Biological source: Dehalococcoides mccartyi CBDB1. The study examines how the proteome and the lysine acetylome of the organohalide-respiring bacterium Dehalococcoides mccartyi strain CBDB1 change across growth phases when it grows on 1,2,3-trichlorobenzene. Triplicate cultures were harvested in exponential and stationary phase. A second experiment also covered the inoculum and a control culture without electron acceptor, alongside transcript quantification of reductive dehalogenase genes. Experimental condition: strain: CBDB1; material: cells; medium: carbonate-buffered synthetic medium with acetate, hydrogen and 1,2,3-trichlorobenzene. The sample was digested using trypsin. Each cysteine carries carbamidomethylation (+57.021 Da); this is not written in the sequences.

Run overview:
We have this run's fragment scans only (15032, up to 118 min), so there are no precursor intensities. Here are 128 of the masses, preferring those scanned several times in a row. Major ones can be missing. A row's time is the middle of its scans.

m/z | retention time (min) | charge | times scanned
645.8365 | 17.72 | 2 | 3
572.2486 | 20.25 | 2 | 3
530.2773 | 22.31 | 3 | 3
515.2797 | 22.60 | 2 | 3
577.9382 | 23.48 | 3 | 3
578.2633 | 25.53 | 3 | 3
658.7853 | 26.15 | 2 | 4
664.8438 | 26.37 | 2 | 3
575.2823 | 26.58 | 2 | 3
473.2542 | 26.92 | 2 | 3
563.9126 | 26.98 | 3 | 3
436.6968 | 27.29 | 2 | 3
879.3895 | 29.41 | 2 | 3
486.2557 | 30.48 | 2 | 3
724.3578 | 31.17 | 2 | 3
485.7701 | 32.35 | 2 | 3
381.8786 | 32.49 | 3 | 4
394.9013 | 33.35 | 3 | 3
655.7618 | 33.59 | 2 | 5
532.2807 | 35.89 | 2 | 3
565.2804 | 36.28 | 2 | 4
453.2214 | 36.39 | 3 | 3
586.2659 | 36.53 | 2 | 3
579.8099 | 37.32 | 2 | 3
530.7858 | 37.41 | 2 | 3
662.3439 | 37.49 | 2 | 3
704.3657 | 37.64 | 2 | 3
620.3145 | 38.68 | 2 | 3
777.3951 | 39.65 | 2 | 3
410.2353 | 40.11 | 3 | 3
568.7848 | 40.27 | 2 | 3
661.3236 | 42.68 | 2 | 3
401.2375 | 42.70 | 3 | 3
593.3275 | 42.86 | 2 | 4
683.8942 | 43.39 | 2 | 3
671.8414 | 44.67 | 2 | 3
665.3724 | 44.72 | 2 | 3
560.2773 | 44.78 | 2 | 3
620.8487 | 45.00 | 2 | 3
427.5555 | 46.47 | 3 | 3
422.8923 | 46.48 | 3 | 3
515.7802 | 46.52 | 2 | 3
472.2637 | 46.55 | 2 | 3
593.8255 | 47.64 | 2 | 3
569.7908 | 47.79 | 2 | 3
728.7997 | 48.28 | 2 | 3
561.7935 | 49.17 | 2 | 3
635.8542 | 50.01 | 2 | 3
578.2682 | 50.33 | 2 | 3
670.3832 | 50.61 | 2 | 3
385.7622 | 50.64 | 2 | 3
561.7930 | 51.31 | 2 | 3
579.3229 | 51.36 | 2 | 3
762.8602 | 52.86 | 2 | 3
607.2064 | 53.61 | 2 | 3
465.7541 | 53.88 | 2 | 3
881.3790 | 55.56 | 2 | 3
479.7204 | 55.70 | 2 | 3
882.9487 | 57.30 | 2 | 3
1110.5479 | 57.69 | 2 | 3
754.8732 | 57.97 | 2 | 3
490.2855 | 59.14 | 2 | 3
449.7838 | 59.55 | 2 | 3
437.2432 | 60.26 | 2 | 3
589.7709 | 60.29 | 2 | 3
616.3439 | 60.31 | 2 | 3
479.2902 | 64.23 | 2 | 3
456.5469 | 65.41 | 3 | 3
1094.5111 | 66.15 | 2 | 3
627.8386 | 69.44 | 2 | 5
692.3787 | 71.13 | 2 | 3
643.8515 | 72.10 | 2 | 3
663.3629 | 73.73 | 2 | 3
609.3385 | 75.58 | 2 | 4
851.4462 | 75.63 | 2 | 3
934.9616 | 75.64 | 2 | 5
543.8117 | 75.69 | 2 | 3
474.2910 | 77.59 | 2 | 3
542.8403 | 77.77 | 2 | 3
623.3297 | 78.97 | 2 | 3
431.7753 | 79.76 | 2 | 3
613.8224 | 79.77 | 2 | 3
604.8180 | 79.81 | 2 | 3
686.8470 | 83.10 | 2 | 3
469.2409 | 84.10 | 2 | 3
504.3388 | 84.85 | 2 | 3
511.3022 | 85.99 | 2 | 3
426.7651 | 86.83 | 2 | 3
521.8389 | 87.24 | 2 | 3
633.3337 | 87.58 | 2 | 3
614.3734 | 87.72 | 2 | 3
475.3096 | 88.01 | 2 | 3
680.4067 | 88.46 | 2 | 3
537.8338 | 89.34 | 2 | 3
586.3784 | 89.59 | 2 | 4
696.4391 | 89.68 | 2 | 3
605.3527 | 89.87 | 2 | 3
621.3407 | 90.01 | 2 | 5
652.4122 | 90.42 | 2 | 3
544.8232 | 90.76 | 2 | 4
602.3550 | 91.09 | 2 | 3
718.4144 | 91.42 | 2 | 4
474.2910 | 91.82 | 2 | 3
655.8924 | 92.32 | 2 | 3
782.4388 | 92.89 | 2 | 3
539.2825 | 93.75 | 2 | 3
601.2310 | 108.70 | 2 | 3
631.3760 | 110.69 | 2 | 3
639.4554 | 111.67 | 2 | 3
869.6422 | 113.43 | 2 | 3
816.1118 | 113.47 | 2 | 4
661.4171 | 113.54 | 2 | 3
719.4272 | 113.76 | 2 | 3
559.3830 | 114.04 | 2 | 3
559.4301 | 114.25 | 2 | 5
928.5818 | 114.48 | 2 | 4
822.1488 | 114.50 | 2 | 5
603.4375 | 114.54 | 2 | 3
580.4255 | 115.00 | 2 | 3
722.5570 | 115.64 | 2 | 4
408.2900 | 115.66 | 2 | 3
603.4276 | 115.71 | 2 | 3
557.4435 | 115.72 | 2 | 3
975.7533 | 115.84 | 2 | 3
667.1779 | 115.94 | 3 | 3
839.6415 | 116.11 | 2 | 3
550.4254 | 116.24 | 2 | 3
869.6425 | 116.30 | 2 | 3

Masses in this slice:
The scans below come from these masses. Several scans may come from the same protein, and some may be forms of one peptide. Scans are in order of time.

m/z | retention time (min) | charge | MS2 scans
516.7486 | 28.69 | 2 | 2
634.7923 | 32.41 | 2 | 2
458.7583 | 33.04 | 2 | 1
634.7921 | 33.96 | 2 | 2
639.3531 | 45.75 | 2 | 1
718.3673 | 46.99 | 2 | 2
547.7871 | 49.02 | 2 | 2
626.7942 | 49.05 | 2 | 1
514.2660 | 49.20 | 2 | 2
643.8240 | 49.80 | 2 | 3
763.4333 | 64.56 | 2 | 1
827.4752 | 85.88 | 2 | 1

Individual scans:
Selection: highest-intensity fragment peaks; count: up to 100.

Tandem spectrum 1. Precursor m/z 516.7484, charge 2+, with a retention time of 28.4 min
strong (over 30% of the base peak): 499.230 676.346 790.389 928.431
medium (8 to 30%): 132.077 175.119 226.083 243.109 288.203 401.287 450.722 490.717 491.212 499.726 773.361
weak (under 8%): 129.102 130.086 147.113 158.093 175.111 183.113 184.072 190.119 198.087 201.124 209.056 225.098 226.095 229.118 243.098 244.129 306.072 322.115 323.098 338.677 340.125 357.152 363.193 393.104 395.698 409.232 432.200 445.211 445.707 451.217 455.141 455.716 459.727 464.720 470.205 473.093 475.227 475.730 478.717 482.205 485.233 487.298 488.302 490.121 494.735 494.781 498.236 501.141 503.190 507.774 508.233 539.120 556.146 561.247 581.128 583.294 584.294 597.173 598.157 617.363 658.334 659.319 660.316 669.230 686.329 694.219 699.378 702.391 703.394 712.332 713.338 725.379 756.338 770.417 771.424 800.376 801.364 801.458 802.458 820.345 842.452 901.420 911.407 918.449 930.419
Interpreted peaks: y1 +R 175.119, y2 +L 288.203, y3 +L 401.287, y5 +CD 676.346, y5(2+) 338.677, y6 +N 790.389, y6(2+) 395.698, y7 +Q 918.449, y7(2+) 459.727, b2 +NQ 243.109, b3 +N 357.152, y1-NH3 158.093, y5-H2O 658.334, y5-NH3 659.319, y6-NH3 773.361, y7-NH3 901.420, y7-H2O(2+) 450.722, y7-NH3(2+) 451.217, b2-H2O 225.098, b2-NH3 226.083, b3-NH3 340.125, prec-NH3(2+) 508.233, internal-DL-CO 201.124, internal-DL 229.118, internal-NCDL 503.190
Peptide call: NQNCDLLR (0.99)

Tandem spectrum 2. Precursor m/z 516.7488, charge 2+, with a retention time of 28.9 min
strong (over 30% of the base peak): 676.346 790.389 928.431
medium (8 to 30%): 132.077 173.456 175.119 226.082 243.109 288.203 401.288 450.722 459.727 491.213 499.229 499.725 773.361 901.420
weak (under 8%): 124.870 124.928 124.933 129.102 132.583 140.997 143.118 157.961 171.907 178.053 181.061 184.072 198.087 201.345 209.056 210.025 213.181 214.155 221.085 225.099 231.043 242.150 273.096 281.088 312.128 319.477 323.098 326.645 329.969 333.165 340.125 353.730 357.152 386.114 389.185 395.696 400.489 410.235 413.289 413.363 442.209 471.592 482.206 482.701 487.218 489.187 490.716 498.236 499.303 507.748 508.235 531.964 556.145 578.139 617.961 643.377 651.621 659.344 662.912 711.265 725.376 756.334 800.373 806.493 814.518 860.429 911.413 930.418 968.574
The same precursor as scan 1. Recurring here: scan 1's b3, y1, y2, y3, y5, y6, y6(2+) and y7(2+).
Interpreted peaks: y1 +R 175.119, y2 +L 288.203, y3 +L 401.288, y5 +CD 676.346, y6 +N 790.389, y6(2+) 395.696, y7(2+) +Q 459.727, b2 +NQ 243.109, b3 +N 357.152, y6-NH3 773.361, y7-NH3 901.420, y7-H2O(2+) 450.722, b2-H2O 225.099, b2-NH3 226.082, b3-NH3 340.125, prec-H2O(2+) 507.748, prec-NH3(2+) 508.235
Peptide call: NQNCDLLR (0.99)

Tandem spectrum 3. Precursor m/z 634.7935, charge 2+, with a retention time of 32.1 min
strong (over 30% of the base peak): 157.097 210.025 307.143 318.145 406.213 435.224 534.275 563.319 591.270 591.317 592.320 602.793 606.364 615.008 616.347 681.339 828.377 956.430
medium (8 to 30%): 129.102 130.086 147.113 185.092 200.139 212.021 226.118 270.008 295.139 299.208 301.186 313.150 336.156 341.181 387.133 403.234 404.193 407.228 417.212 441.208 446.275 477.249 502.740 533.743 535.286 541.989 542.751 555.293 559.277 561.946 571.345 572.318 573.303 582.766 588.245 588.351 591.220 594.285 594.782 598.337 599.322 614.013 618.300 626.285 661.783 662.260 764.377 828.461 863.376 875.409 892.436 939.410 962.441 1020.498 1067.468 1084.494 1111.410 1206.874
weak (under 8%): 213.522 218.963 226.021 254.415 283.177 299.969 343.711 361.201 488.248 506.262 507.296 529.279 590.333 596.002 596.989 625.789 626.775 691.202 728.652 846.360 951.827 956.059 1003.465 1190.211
Interpreted peaks: y1 +K 147.113, y2 +C 307.143, y3 +V 406.213, y4 +A 477.249, y5 +G 534.275, y6 +F 681.339, y7 +M[Oxidation] 828.377, y8 +Q 956.430, y9 +Q 1084.494, y9(2+) 542.751, y10(2+) +P 591.270, b2 +SP 185.092, b3 +Q 313.150, b4 +Q 441.208, b5 +M[Oxidation] 588.245, b8 +FGA 863.376, b9 +V 962.441, y1-H2O 129.102, y1-NH3 130.086, y7-CH4SO 764.377, y8-CH4SO 892.436, y8-NH3 939.410, y9-CH4SO 1020.498, y9-NH3 1067.468, y10-CH4SO(2+) 559.277, y10-NH3(2+) 582.766, b3-H2O 295.139, a2 157.097, prec-CH4SO(2+) 602.793, prec-H2O(2+) 625.789, prec-NH3(2+) 626.285
Peptide call: SPQQM[Oxidation]FGAVCK (0.99)

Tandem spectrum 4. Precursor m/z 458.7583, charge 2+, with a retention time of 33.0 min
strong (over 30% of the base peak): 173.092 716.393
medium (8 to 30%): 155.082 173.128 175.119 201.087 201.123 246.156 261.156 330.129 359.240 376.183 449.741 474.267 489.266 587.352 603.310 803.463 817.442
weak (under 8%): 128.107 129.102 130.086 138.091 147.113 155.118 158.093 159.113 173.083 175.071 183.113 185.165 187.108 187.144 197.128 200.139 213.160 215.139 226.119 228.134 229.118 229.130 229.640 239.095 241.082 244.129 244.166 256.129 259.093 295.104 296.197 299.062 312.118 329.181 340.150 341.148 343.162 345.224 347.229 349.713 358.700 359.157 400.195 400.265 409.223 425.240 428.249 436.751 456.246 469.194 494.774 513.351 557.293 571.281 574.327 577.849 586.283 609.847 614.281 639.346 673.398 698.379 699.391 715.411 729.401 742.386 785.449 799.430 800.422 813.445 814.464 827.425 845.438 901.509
Interpreted peaks: y1 +K 147.113, y2 +N 261.156, y3 +D 376.183, y4 +I 489.266, y5 +N 603.310, y6 +L 716.393, y6(2+) 358.700, y7 +T 817.442, y7(2+) 409.223, b2 +VT 201.123, b4 +LN 428.249, y1-H2O 129.102, y1-NH3 130.086, y2-NH3 244.129, y3-NH3 359.157, y5-NH3 586.283, y6-H2O 698.379, y7-H2O 799.430, y7-NH3 800.422, b2-H2O 183.113, b3-H2O 296.197, a2 173.128, internal-TL-CO 187.144, internal-TL-H2O 197.128, internal-LN-CO 200.139, internal-TL 215.139, internal-LN 228.134, internal-ID 229.118, internal-TLN 329.181, internal-NID 343.162, internal-LNID 456.246
Peptide call: VTLNIDNK (0.99)
Likely interfering peptide: AEEIDIAR (2+, m/z 458.74): y1 175.119, b2 201.087, y2 246.156, b3 330.129, y3 359.240, y4 474.267, y5 587.352, y7 845.438

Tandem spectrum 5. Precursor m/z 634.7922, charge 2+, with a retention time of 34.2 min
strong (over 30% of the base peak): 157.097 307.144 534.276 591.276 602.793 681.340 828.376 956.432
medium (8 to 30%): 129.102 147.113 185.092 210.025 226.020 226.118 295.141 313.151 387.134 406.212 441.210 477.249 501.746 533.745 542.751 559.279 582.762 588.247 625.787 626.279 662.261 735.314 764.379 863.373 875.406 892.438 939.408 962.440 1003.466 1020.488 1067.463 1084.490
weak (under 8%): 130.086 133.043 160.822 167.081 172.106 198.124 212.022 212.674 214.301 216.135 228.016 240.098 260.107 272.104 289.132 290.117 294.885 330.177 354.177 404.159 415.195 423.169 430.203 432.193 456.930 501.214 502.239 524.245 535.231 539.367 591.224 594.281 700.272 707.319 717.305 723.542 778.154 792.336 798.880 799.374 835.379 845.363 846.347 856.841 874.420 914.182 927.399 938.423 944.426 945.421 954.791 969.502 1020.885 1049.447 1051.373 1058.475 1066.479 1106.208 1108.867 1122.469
Same precursor as scan 3, but 2 min later. The peaks in common include that scan's y4, y5, y6, y7, y8, y9, y9(2+) and y10(2+).
Interpreted peaks: y1 +K 147.113, y2 +C 307.144, y3 +V 406.212, y4 +A 477.249, y5 +G 534.276, y6 +F 681.340, y7 +M[Oxidation] 828.376, y8 +Q 956.432, y9 +Q 1084.490, y9(2+) 542.751, y10(2+) +P 591.276, b2 +SP 185.092, b3 +Q 313.151, b4 +Q 441.210, b5 +M[Oxidation] 588.247, b6 +F 735.314, b7 +G 792.336, b8 +A 863.373, b9 +V 962.440, b10 +C 1122.469, y1-H2O 129.102, y1-NH3 130.086, y2-H2O 289.132, y2-NH3 290.117, y7-CH4SO 764.379, y8-CH4SO 892.438, y8-NH3 939.408, y9-CH4SO 1020.488, y9-NH3 1067.463, y10-CH4SO(2+) 559.279, y10-NH3(2+) 582.762, b2-H2O 167.081, b3-H2O 295.141, b5-CH4SO 524.245, b6-H2O 717.305, b8-CH4SO 799.374, b8-H2O 845.363, b8-NH3 846.347, b9-H2O 944.426, b9-NH3 945.421, b10-CH4SO 1058.475, a2 157.097, a6 707.319, a8 835.379, prec-CH4SO(2+) 602.793, prec-H2O(2+) 625.787, prec-NH3(2+) 626.279, internal-PQ-CO 198.124, internal-PQ 226.118, internal-VC 260.107, internal-PQQ 354.177, internal-QQM[Oxidation] 404.159, internal-QM[Oxidation]F 423.169, internal-PQQM[Oxidation] 501.214, immonium C(cam) 133.043
Peptide call: SPQQM[Oxidation]FGAVCK (0.99)

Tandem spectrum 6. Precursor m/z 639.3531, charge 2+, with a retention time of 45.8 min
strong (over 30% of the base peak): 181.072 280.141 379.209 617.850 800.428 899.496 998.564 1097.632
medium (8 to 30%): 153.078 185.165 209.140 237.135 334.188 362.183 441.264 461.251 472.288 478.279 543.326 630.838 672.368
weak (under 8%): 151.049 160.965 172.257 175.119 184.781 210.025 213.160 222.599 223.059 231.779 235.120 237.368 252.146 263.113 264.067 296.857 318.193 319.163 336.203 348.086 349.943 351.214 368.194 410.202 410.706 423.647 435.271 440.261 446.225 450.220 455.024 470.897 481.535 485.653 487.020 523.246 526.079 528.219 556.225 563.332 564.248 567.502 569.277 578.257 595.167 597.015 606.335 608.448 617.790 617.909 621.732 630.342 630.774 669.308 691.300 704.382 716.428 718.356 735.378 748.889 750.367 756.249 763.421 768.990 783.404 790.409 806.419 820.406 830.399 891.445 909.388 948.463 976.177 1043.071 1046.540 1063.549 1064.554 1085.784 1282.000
Interpreted peaks: y1 +R 175.119, y4 +PSI 472.288, y5 +A 543.326, y6 +E 672.368, y7 +Q 800.428, y8 +V 899.496, y9 +V 998.564, y10 +V 1097.632, b1 +[Carbamyl]-H 181.072, b2 +V 280.141, b3 +V 379.209, b4 +V 478.279, b5 +Q 606.335, b6 +E 735.378, b6(2+) 368.194, b7 +A 806.419, y7-NH3 783.404, b6-NH3 718.356, a1 153.078, a2 252.146, a3 351.214, prec-H2O(2+) 630.342, prec-NH3(2+) 630.838
Peptide call: [Carbamyl]-HVVVQEAPSIR (0.85)

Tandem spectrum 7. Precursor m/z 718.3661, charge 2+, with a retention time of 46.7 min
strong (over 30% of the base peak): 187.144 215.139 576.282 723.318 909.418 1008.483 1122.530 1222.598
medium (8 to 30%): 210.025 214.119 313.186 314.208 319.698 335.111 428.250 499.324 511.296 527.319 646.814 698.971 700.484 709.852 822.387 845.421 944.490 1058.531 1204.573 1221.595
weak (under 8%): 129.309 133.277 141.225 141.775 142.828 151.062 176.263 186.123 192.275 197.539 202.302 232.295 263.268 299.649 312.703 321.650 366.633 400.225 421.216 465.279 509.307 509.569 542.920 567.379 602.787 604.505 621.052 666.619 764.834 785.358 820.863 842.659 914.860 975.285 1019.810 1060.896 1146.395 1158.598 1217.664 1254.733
Interpreted peaks: y5 576.282, y6 +M[Oxidation] 723.318, y7 +V 822.387, y8 +S 909.418, y9 +V 1008.483, y10 +N 1122.530, y11 +V 1221.595, b2 +TI 215.139, b3 +V 314.208, b4 +N 428.250, b5 +V 527.319, y8-CH4SO 845.421, y9-CH4SO 944.490, y10-CH4SO 1058.531, y11-NH3 1204.573, y11-NH3(2+) 602.787, b5-H2O 509.307, a2 187.144, a5 499.324, prec-NH3(2+) 709.852, internal-VN-CO 186.123, internal-VN 214.119, internal-VNV 313.186, y11 M+1 1222.598
Peptide call: TIVNVSVM[Oxidation]PCTAK (0.99)

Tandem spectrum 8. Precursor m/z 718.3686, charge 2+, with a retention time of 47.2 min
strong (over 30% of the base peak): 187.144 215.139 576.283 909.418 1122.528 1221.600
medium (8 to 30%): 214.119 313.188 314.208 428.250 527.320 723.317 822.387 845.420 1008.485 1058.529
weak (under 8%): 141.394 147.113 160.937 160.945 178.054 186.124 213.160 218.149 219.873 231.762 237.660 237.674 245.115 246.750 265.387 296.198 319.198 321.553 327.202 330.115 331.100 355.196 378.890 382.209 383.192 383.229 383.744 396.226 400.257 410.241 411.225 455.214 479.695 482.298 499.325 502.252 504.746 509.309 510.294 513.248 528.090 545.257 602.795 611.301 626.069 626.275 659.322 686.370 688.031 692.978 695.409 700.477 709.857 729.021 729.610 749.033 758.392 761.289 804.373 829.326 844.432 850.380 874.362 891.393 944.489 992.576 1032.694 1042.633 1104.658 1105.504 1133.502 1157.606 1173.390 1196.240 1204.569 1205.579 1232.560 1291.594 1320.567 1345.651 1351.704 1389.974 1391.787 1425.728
The same precursor as scan 7. The peaks in common include that scan's b5, y5, y6, y7, y8, y9, y10 and y11.
Interpreted peaks: y1 +K 147.113, y2 +A 218.149, y3 +T 319.198, y5 +PC 576.283, y6 +M[Oxidation] 723.317, y7 +V 822.387, y8 +S 909.418, y8(2+) 455.214, y9 +V 1008.485, y9(2+) 504.746, y10 +N 1122.528, y11 +V 1221.600, y11(2+) 611.301, b2 +TI 215.139, b3 +V 314.208, b4 +N 428.250, b5 +V 527.320, y6-CH4SO 659.322, y7-CH4SO 758.392, y7-H2O 804.373, y8-CH4SO 845.420, y9-CH4SO 944.489, y10-CH4SO 1058.529, y10-NH3 1105.504, y11-CH4SO 1157.606, y11-NH3 1204.569, y11-NH3(2+) 602.795, b3-H2O 296.198, b4-H2O 410.241, b4-NH3 411.225, b5-H2O 509.309, b5-NH3 510.294, b7-H2O 695.409, a2 187.144, a4 400.257, a5 499.325, prec-CH4SO(2+) 686.370, prec-NH3(2+) 709.857, internal-VN-CO 186.124, internal-IV 213.160, internal-VN 214.119, internal-VNV 313.188, internal-IVN 327.202, y11-NH3 M+1 1205.579
Peptide call: TIVNVSVM[Oxidation]PCTAK (0.99)

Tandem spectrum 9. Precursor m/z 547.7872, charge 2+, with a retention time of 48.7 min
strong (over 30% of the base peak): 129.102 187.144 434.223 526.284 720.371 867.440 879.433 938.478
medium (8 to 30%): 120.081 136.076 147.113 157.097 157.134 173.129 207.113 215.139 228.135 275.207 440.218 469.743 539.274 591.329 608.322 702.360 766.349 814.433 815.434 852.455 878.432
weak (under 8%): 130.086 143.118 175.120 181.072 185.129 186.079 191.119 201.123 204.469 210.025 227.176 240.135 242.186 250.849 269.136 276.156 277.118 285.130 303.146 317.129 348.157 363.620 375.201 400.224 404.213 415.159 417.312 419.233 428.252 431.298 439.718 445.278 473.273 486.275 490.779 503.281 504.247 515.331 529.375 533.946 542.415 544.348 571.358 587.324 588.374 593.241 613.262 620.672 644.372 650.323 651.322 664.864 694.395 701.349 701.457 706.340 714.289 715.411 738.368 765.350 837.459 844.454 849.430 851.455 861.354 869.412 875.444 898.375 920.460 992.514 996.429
Interpreted peaks: y1 +K 147.113, y2 +K 275.207, y4 +GV 431.298, y5 +C 591.329, y6 +E 720.371, y7 +F 867.440, y7(2+) 434.223, y8 +A 938.478, y8(2+) 469.743, b1 +[Carbamyl]-L 157.097, b2 +A 228.135, b3 +F 375.201, b4 +E 504.247, y1-NH3 130.086, y6-H2O 702.360, y7-H2O 849.430, y8-H2O 920.460, a1 129.102, prec-NH3(2+) 539.274, internal-CGV 317.129, internal-AFE 348.157, immonium F 120.081
Peptide call: [Carbamyl]-LAFECGVKK (0.85)

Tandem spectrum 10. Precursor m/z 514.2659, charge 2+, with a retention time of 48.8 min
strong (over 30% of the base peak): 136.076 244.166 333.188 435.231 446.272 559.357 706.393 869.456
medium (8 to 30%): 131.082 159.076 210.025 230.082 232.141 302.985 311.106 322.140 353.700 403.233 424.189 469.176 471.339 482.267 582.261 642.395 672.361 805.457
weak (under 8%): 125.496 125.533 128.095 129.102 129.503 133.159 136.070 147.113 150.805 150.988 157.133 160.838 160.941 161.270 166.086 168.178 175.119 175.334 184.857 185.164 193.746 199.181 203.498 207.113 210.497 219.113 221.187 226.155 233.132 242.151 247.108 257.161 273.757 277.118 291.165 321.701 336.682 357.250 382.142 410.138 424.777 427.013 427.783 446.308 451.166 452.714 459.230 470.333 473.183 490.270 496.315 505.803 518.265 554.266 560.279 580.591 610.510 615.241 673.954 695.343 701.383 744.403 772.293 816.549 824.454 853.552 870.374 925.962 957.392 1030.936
Interpreted peaks: y1 +R 175.119, y2 +G 232.141, y3 +T 333.188, y4 +I 446.272, y5 +L 559.357, y6 +M[Oxidation] 706.393, y6(2+) 353.700, y7 +Y 869.456, y7(2+) 435.231, b2 +SA 159.076, b3 +Y 322.140, b4 +M[Oxidation] 469.176, b5 +L 582.261, b6 +I 695.343, y6-CH4SO 642.395, y6-CH4SO(2+) 321.701, y7-CH4SO 805.457, y7-CH4SO(2+) 403.233, b4-H2O 451.166, b5-CH4SO 518.265, a2 131.082, a5 554.266, prec-CH4SO(2+) 482.267, internal-YM[Oxidation] 311.106, internal-AYM[Oxidation] 382.142, internal-YM[Oxidation]L 424.189, immonium Y 136.076
Peptide call: SAYM[Oxidation]LITGR (0.99)

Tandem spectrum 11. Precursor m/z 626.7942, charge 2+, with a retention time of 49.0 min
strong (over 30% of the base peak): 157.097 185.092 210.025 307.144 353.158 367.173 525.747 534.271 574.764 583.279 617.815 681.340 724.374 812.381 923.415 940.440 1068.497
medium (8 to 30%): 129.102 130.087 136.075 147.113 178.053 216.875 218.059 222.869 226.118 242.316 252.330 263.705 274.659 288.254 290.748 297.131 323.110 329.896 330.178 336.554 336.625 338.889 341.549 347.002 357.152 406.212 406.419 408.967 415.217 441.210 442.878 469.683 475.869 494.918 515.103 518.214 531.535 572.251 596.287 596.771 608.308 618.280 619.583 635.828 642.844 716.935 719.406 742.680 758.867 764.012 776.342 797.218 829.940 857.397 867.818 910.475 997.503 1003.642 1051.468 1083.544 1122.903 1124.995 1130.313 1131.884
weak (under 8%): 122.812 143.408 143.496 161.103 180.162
Against scan 5, the neutral mass is about 16.00 Da lighter. The peaks in common include scan 5's b2, b4, y1, y2, y3, y5 and y6. Moved by the same mass: that scan's b5 to 572.251, b7 to 776.342, y7 to 812.381, y8 to 940.440, y9 to 1068.497.
Interpreted peaks: y1 +K 147.113, y2 +C 307.144, y3 +V 406.212, y5 +GA 534.271, y6 +F 681.340, y7 +M 812.381, y8 +Q 940.440, y9 +Q 1068.497, y10(2+) +P 583.279, b2 +SP 185.092, b4 +QQ 441.210, b5 +M 572.251, b7 +FG 776.342, y1-H2O 129.102, y1-NH3 130.087, y8-NH3 923.415, y9-NH3 1051.468, y10-NH3(2+) 574.764, a2 157.097, prec-NH3(2+) 618.280, internal-PQ 226.118
Peptide call: SPQQMFGAVCK (0.99)

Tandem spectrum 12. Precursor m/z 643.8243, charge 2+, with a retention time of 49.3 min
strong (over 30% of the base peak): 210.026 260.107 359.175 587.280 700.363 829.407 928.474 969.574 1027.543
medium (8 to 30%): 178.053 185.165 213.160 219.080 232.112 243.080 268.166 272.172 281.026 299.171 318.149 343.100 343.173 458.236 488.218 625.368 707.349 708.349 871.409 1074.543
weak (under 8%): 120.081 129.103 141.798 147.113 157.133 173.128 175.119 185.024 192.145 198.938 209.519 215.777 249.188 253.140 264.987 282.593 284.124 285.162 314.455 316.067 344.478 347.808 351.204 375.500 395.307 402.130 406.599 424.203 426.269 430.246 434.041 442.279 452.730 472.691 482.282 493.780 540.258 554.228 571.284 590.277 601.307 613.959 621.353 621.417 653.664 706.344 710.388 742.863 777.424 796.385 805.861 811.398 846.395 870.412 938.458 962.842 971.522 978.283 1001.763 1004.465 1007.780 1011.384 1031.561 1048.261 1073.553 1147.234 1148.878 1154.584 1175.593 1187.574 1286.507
Interpreted peaks: y1 +R 175.119, y2 +P 272.172, y8 928.474, y9 +V 1027.543, y10 +C 1187.574, b2 +VC 260.107, b3 +V 359.175, b7 829.407, b7-H2O 811.398, a2 232.112, internal-GEP 284.124, internal-CVVE 488.218
Peptide call: VCVVEIEGEPR (0.99)

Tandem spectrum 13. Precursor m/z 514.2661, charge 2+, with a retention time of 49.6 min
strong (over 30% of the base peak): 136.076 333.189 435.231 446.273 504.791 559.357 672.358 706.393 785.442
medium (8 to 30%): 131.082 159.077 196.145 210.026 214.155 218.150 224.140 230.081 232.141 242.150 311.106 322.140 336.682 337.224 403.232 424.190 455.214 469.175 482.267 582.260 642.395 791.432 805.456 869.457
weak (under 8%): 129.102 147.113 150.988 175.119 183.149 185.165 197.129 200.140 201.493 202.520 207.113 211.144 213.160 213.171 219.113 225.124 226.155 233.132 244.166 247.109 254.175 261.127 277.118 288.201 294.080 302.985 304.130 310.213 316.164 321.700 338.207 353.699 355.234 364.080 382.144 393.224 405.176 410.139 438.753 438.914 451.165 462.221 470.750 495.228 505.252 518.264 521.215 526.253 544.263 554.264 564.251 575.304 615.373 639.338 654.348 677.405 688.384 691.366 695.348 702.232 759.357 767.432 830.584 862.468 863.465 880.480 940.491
Same precursor as scan 10. Shared peaks include that scan's y2, y3, y4, y5, y6, y6(2+), y7 and y7(2+).
Interpreted peaks: y1 +R 175.119, y2 +G 232.141, y3 +T 333.189, y4 +I 446.273, y5 +L 559.357, y6 +M[Oxidation] 706.393, y6(2+) 353.699, y7 +Y 869.457, y7(2+) 435.231, y8 +A 940.491, y8(2+) 470.750, b2 +SA 159.077, b3 +Y 322.140, b4 +M[Oxidation] 469.175, b5 +L 582.260, b6 +I 695.348, y3-NH3 316.164, y6-CH4SO 642.395, y6-H2O 688.384, y6-CH4SO(2+) 321.700, y7-CH4SO 805.456, y7-CH4SO(2+) 403.232, y8-CH4SO(2+) 438.753, b3-H2O 304.130, b4-CH4SO 405.176, b4-H2O 451.165, b5-CH4SO 518.264, b5-H2O 564.251, a2 131.082, a5 554.264, prec-CH4SO(2+) 482.267, internal-M[Oxidation]L-CO 233.132, internal-M[Oxidation]L 261.127, internal-YM[Oxidation] 311.106, internal-AYM[Oxidation] 382.144, internal-YM[Oxidation]L 424.190, internal-AYM[Oxidation]L 495.228, immonium Y 136.076
Peptide call: SAYM[Oxidation]LITGR (0.99)
Likely interfering peptide: QIIPLEDAK (2+, m/z 513.80): y1 147.113, y2 218.150, b2 242.150, b3 355.234, y4 462.221, y5 575.304, y6 672.358, y7 785.442, b8 880.480

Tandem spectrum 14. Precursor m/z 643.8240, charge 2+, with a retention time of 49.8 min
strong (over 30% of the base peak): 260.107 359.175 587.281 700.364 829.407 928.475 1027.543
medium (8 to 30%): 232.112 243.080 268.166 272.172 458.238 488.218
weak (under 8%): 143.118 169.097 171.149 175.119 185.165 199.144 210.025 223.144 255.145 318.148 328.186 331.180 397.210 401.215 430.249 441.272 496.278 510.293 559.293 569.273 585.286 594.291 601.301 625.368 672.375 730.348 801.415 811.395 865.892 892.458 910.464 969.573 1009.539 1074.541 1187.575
Same precursor as scan 12. The peaks in common include scan 12's b2, b3, b7, y1, y2, y8, y9 and y10.
Interpreted peaks: y1 +R 175.119, y2 +P 272.172, y3 +E 401.215, y8 928.475, y9 +V 1027.543, y10 +C 1187.575, y10(2+) 594.291, b2 +VC 260.107, b3 +V 359.175, b5 +VE 587.281, b6 +I 700.364, b7 +E 829.407, y2-NH3 255.145, y8-H2O 910.464, y9-H2O 1009.539, y10-H2O(2+) 585.286, b5-H2O 569.273, b7-H2O 811.395, a2 232.112, a3 331.180, a5 559.293, a6 672.375, a7 801.415, internal-VV-CO 171.149, internal-VV 199.144, internal-VVE 328.186, internal-VVEI 441.272, internal-CVVE 488.218
Peptide call: VCVVEIEGEPR (0.99)

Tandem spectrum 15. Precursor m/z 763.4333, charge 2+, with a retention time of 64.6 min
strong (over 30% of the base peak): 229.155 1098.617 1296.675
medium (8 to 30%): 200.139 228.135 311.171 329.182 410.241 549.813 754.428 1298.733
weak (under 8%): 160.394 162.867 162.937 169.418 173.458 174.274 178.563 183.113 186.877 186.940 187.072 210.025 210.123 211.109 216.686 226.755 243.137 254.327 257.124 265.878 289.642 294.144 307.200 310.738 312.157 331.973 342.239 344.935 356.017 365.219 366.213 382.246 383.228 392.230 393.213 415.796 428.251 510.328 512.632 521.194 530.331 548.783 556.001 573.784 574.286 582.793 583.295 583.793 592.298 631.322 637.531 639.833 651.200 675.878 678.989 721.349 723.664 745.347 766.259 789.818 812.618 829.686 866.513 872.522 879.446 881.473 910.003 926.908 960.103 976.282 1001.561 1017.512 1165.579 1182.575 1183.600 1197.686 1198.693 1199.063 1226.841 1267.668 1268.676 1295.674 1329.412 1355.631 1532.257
Interpreted peaks: y5 530.331, y9 872.522, y10 +E 1001.561, y11 +P 1098.617, y11(2+) 549.813, y12 +V 1197.686, y13 +T 1298.733, b2 +QV 228.135, b3 +T 329.182, b4 +V 428.251, b2-H2O 210.123, b2-NH3 211.109, b3-H2O 311.171, b3-NH3 312.157, b4-H2O 410.241, a2 200.139, prec-H2O(2+) 754.428, internal-EG 187.072, y12 M+1 1198.693
Peptide call: QVTVPEGATILQAAK (0.90)

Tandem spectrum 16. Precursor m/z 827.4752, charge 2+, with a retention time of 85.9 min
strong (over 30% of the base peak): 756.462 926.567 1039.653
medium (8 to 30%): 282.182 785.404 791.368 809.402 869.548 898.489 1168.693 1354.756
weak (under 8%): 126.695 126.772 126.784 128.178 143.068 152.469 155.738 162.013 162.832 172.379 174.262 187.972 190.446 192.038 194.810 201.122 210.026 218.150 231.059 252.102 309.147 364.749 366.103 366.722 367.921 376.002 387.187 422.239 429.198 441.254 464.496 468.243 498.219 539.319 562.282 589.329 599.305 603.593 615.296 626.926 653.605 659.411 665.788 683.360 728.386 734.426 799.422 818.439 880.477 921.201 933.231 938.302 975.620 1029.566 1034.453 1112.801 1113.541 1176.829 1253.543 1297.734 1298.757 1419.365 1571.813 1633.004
Interpreted peaks: y2 +AK 218.150, y7 659.411, y8 +P 756.462, y9 +L 869.548, y10 +G 926.567, y11 +L 1039.653, y12 +E 1168.693, y13 +E 1297.734, y14 +G 1354.756, y15(2+) +L 734.426, b6 615.296, b7 +L 728.386, b8 +G 785.404, b9 +L 898.489, y2-NH3 201.122, b3-H2O 282.182, b5-H2O 468.243, b9-H2O 880.477, internal-SLGE 387.187, internal-LGEE 429.198, internal-PAGTLV 539.319
Peptide call: VSLGEELGLPAGTLVAK (0.99)

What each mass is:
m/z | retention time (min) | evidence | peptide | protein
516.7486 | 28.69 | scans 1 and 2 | NQNCDLLR | hymC
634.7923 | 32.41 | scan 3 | SPQQM[Oxidation]FGAVCK | hymC
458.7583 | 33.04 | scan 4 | VTLNIDNK | hymC
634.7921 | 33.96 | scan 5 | SPQQM[Oxidation]FGAVCK | hymC
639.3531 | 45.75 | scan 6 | [Carbamyl]-HVVVQEAPSIR | hymC
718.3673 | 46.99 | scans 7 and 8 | TIVNVSVM[Oxidation]PCTAK | hymC
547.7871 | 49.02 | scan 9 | [Carbamyl]-LAFECGVKK | hymC
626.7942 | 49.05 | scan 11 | SPQQMFGAVCK | hymC
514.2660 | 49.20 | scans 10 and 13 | SAYM[Oxidation]LITGR | hymC
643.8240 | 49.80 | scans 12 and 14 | VCVVEIEGEPR | hymC
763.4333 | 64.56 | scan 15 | QVTVPEGATILQAAK | hymC
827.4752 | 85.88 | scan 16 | VSLGEELGLPAGTLVAK | hymC

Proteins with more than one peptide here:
- Scans 1, 2, 3, 4, 5, 6, 7, 8, 9, 10, 11, 12, 13, 14, 15 and 16: 10 peptides of [Fe] hydrogenase, large subunit HymC (hymC, A0A916NU51). These scans cover residues 2-24, 47-57, 104-120, 224-251, 323-333, 346-358 and 430-438 of its 573 residues.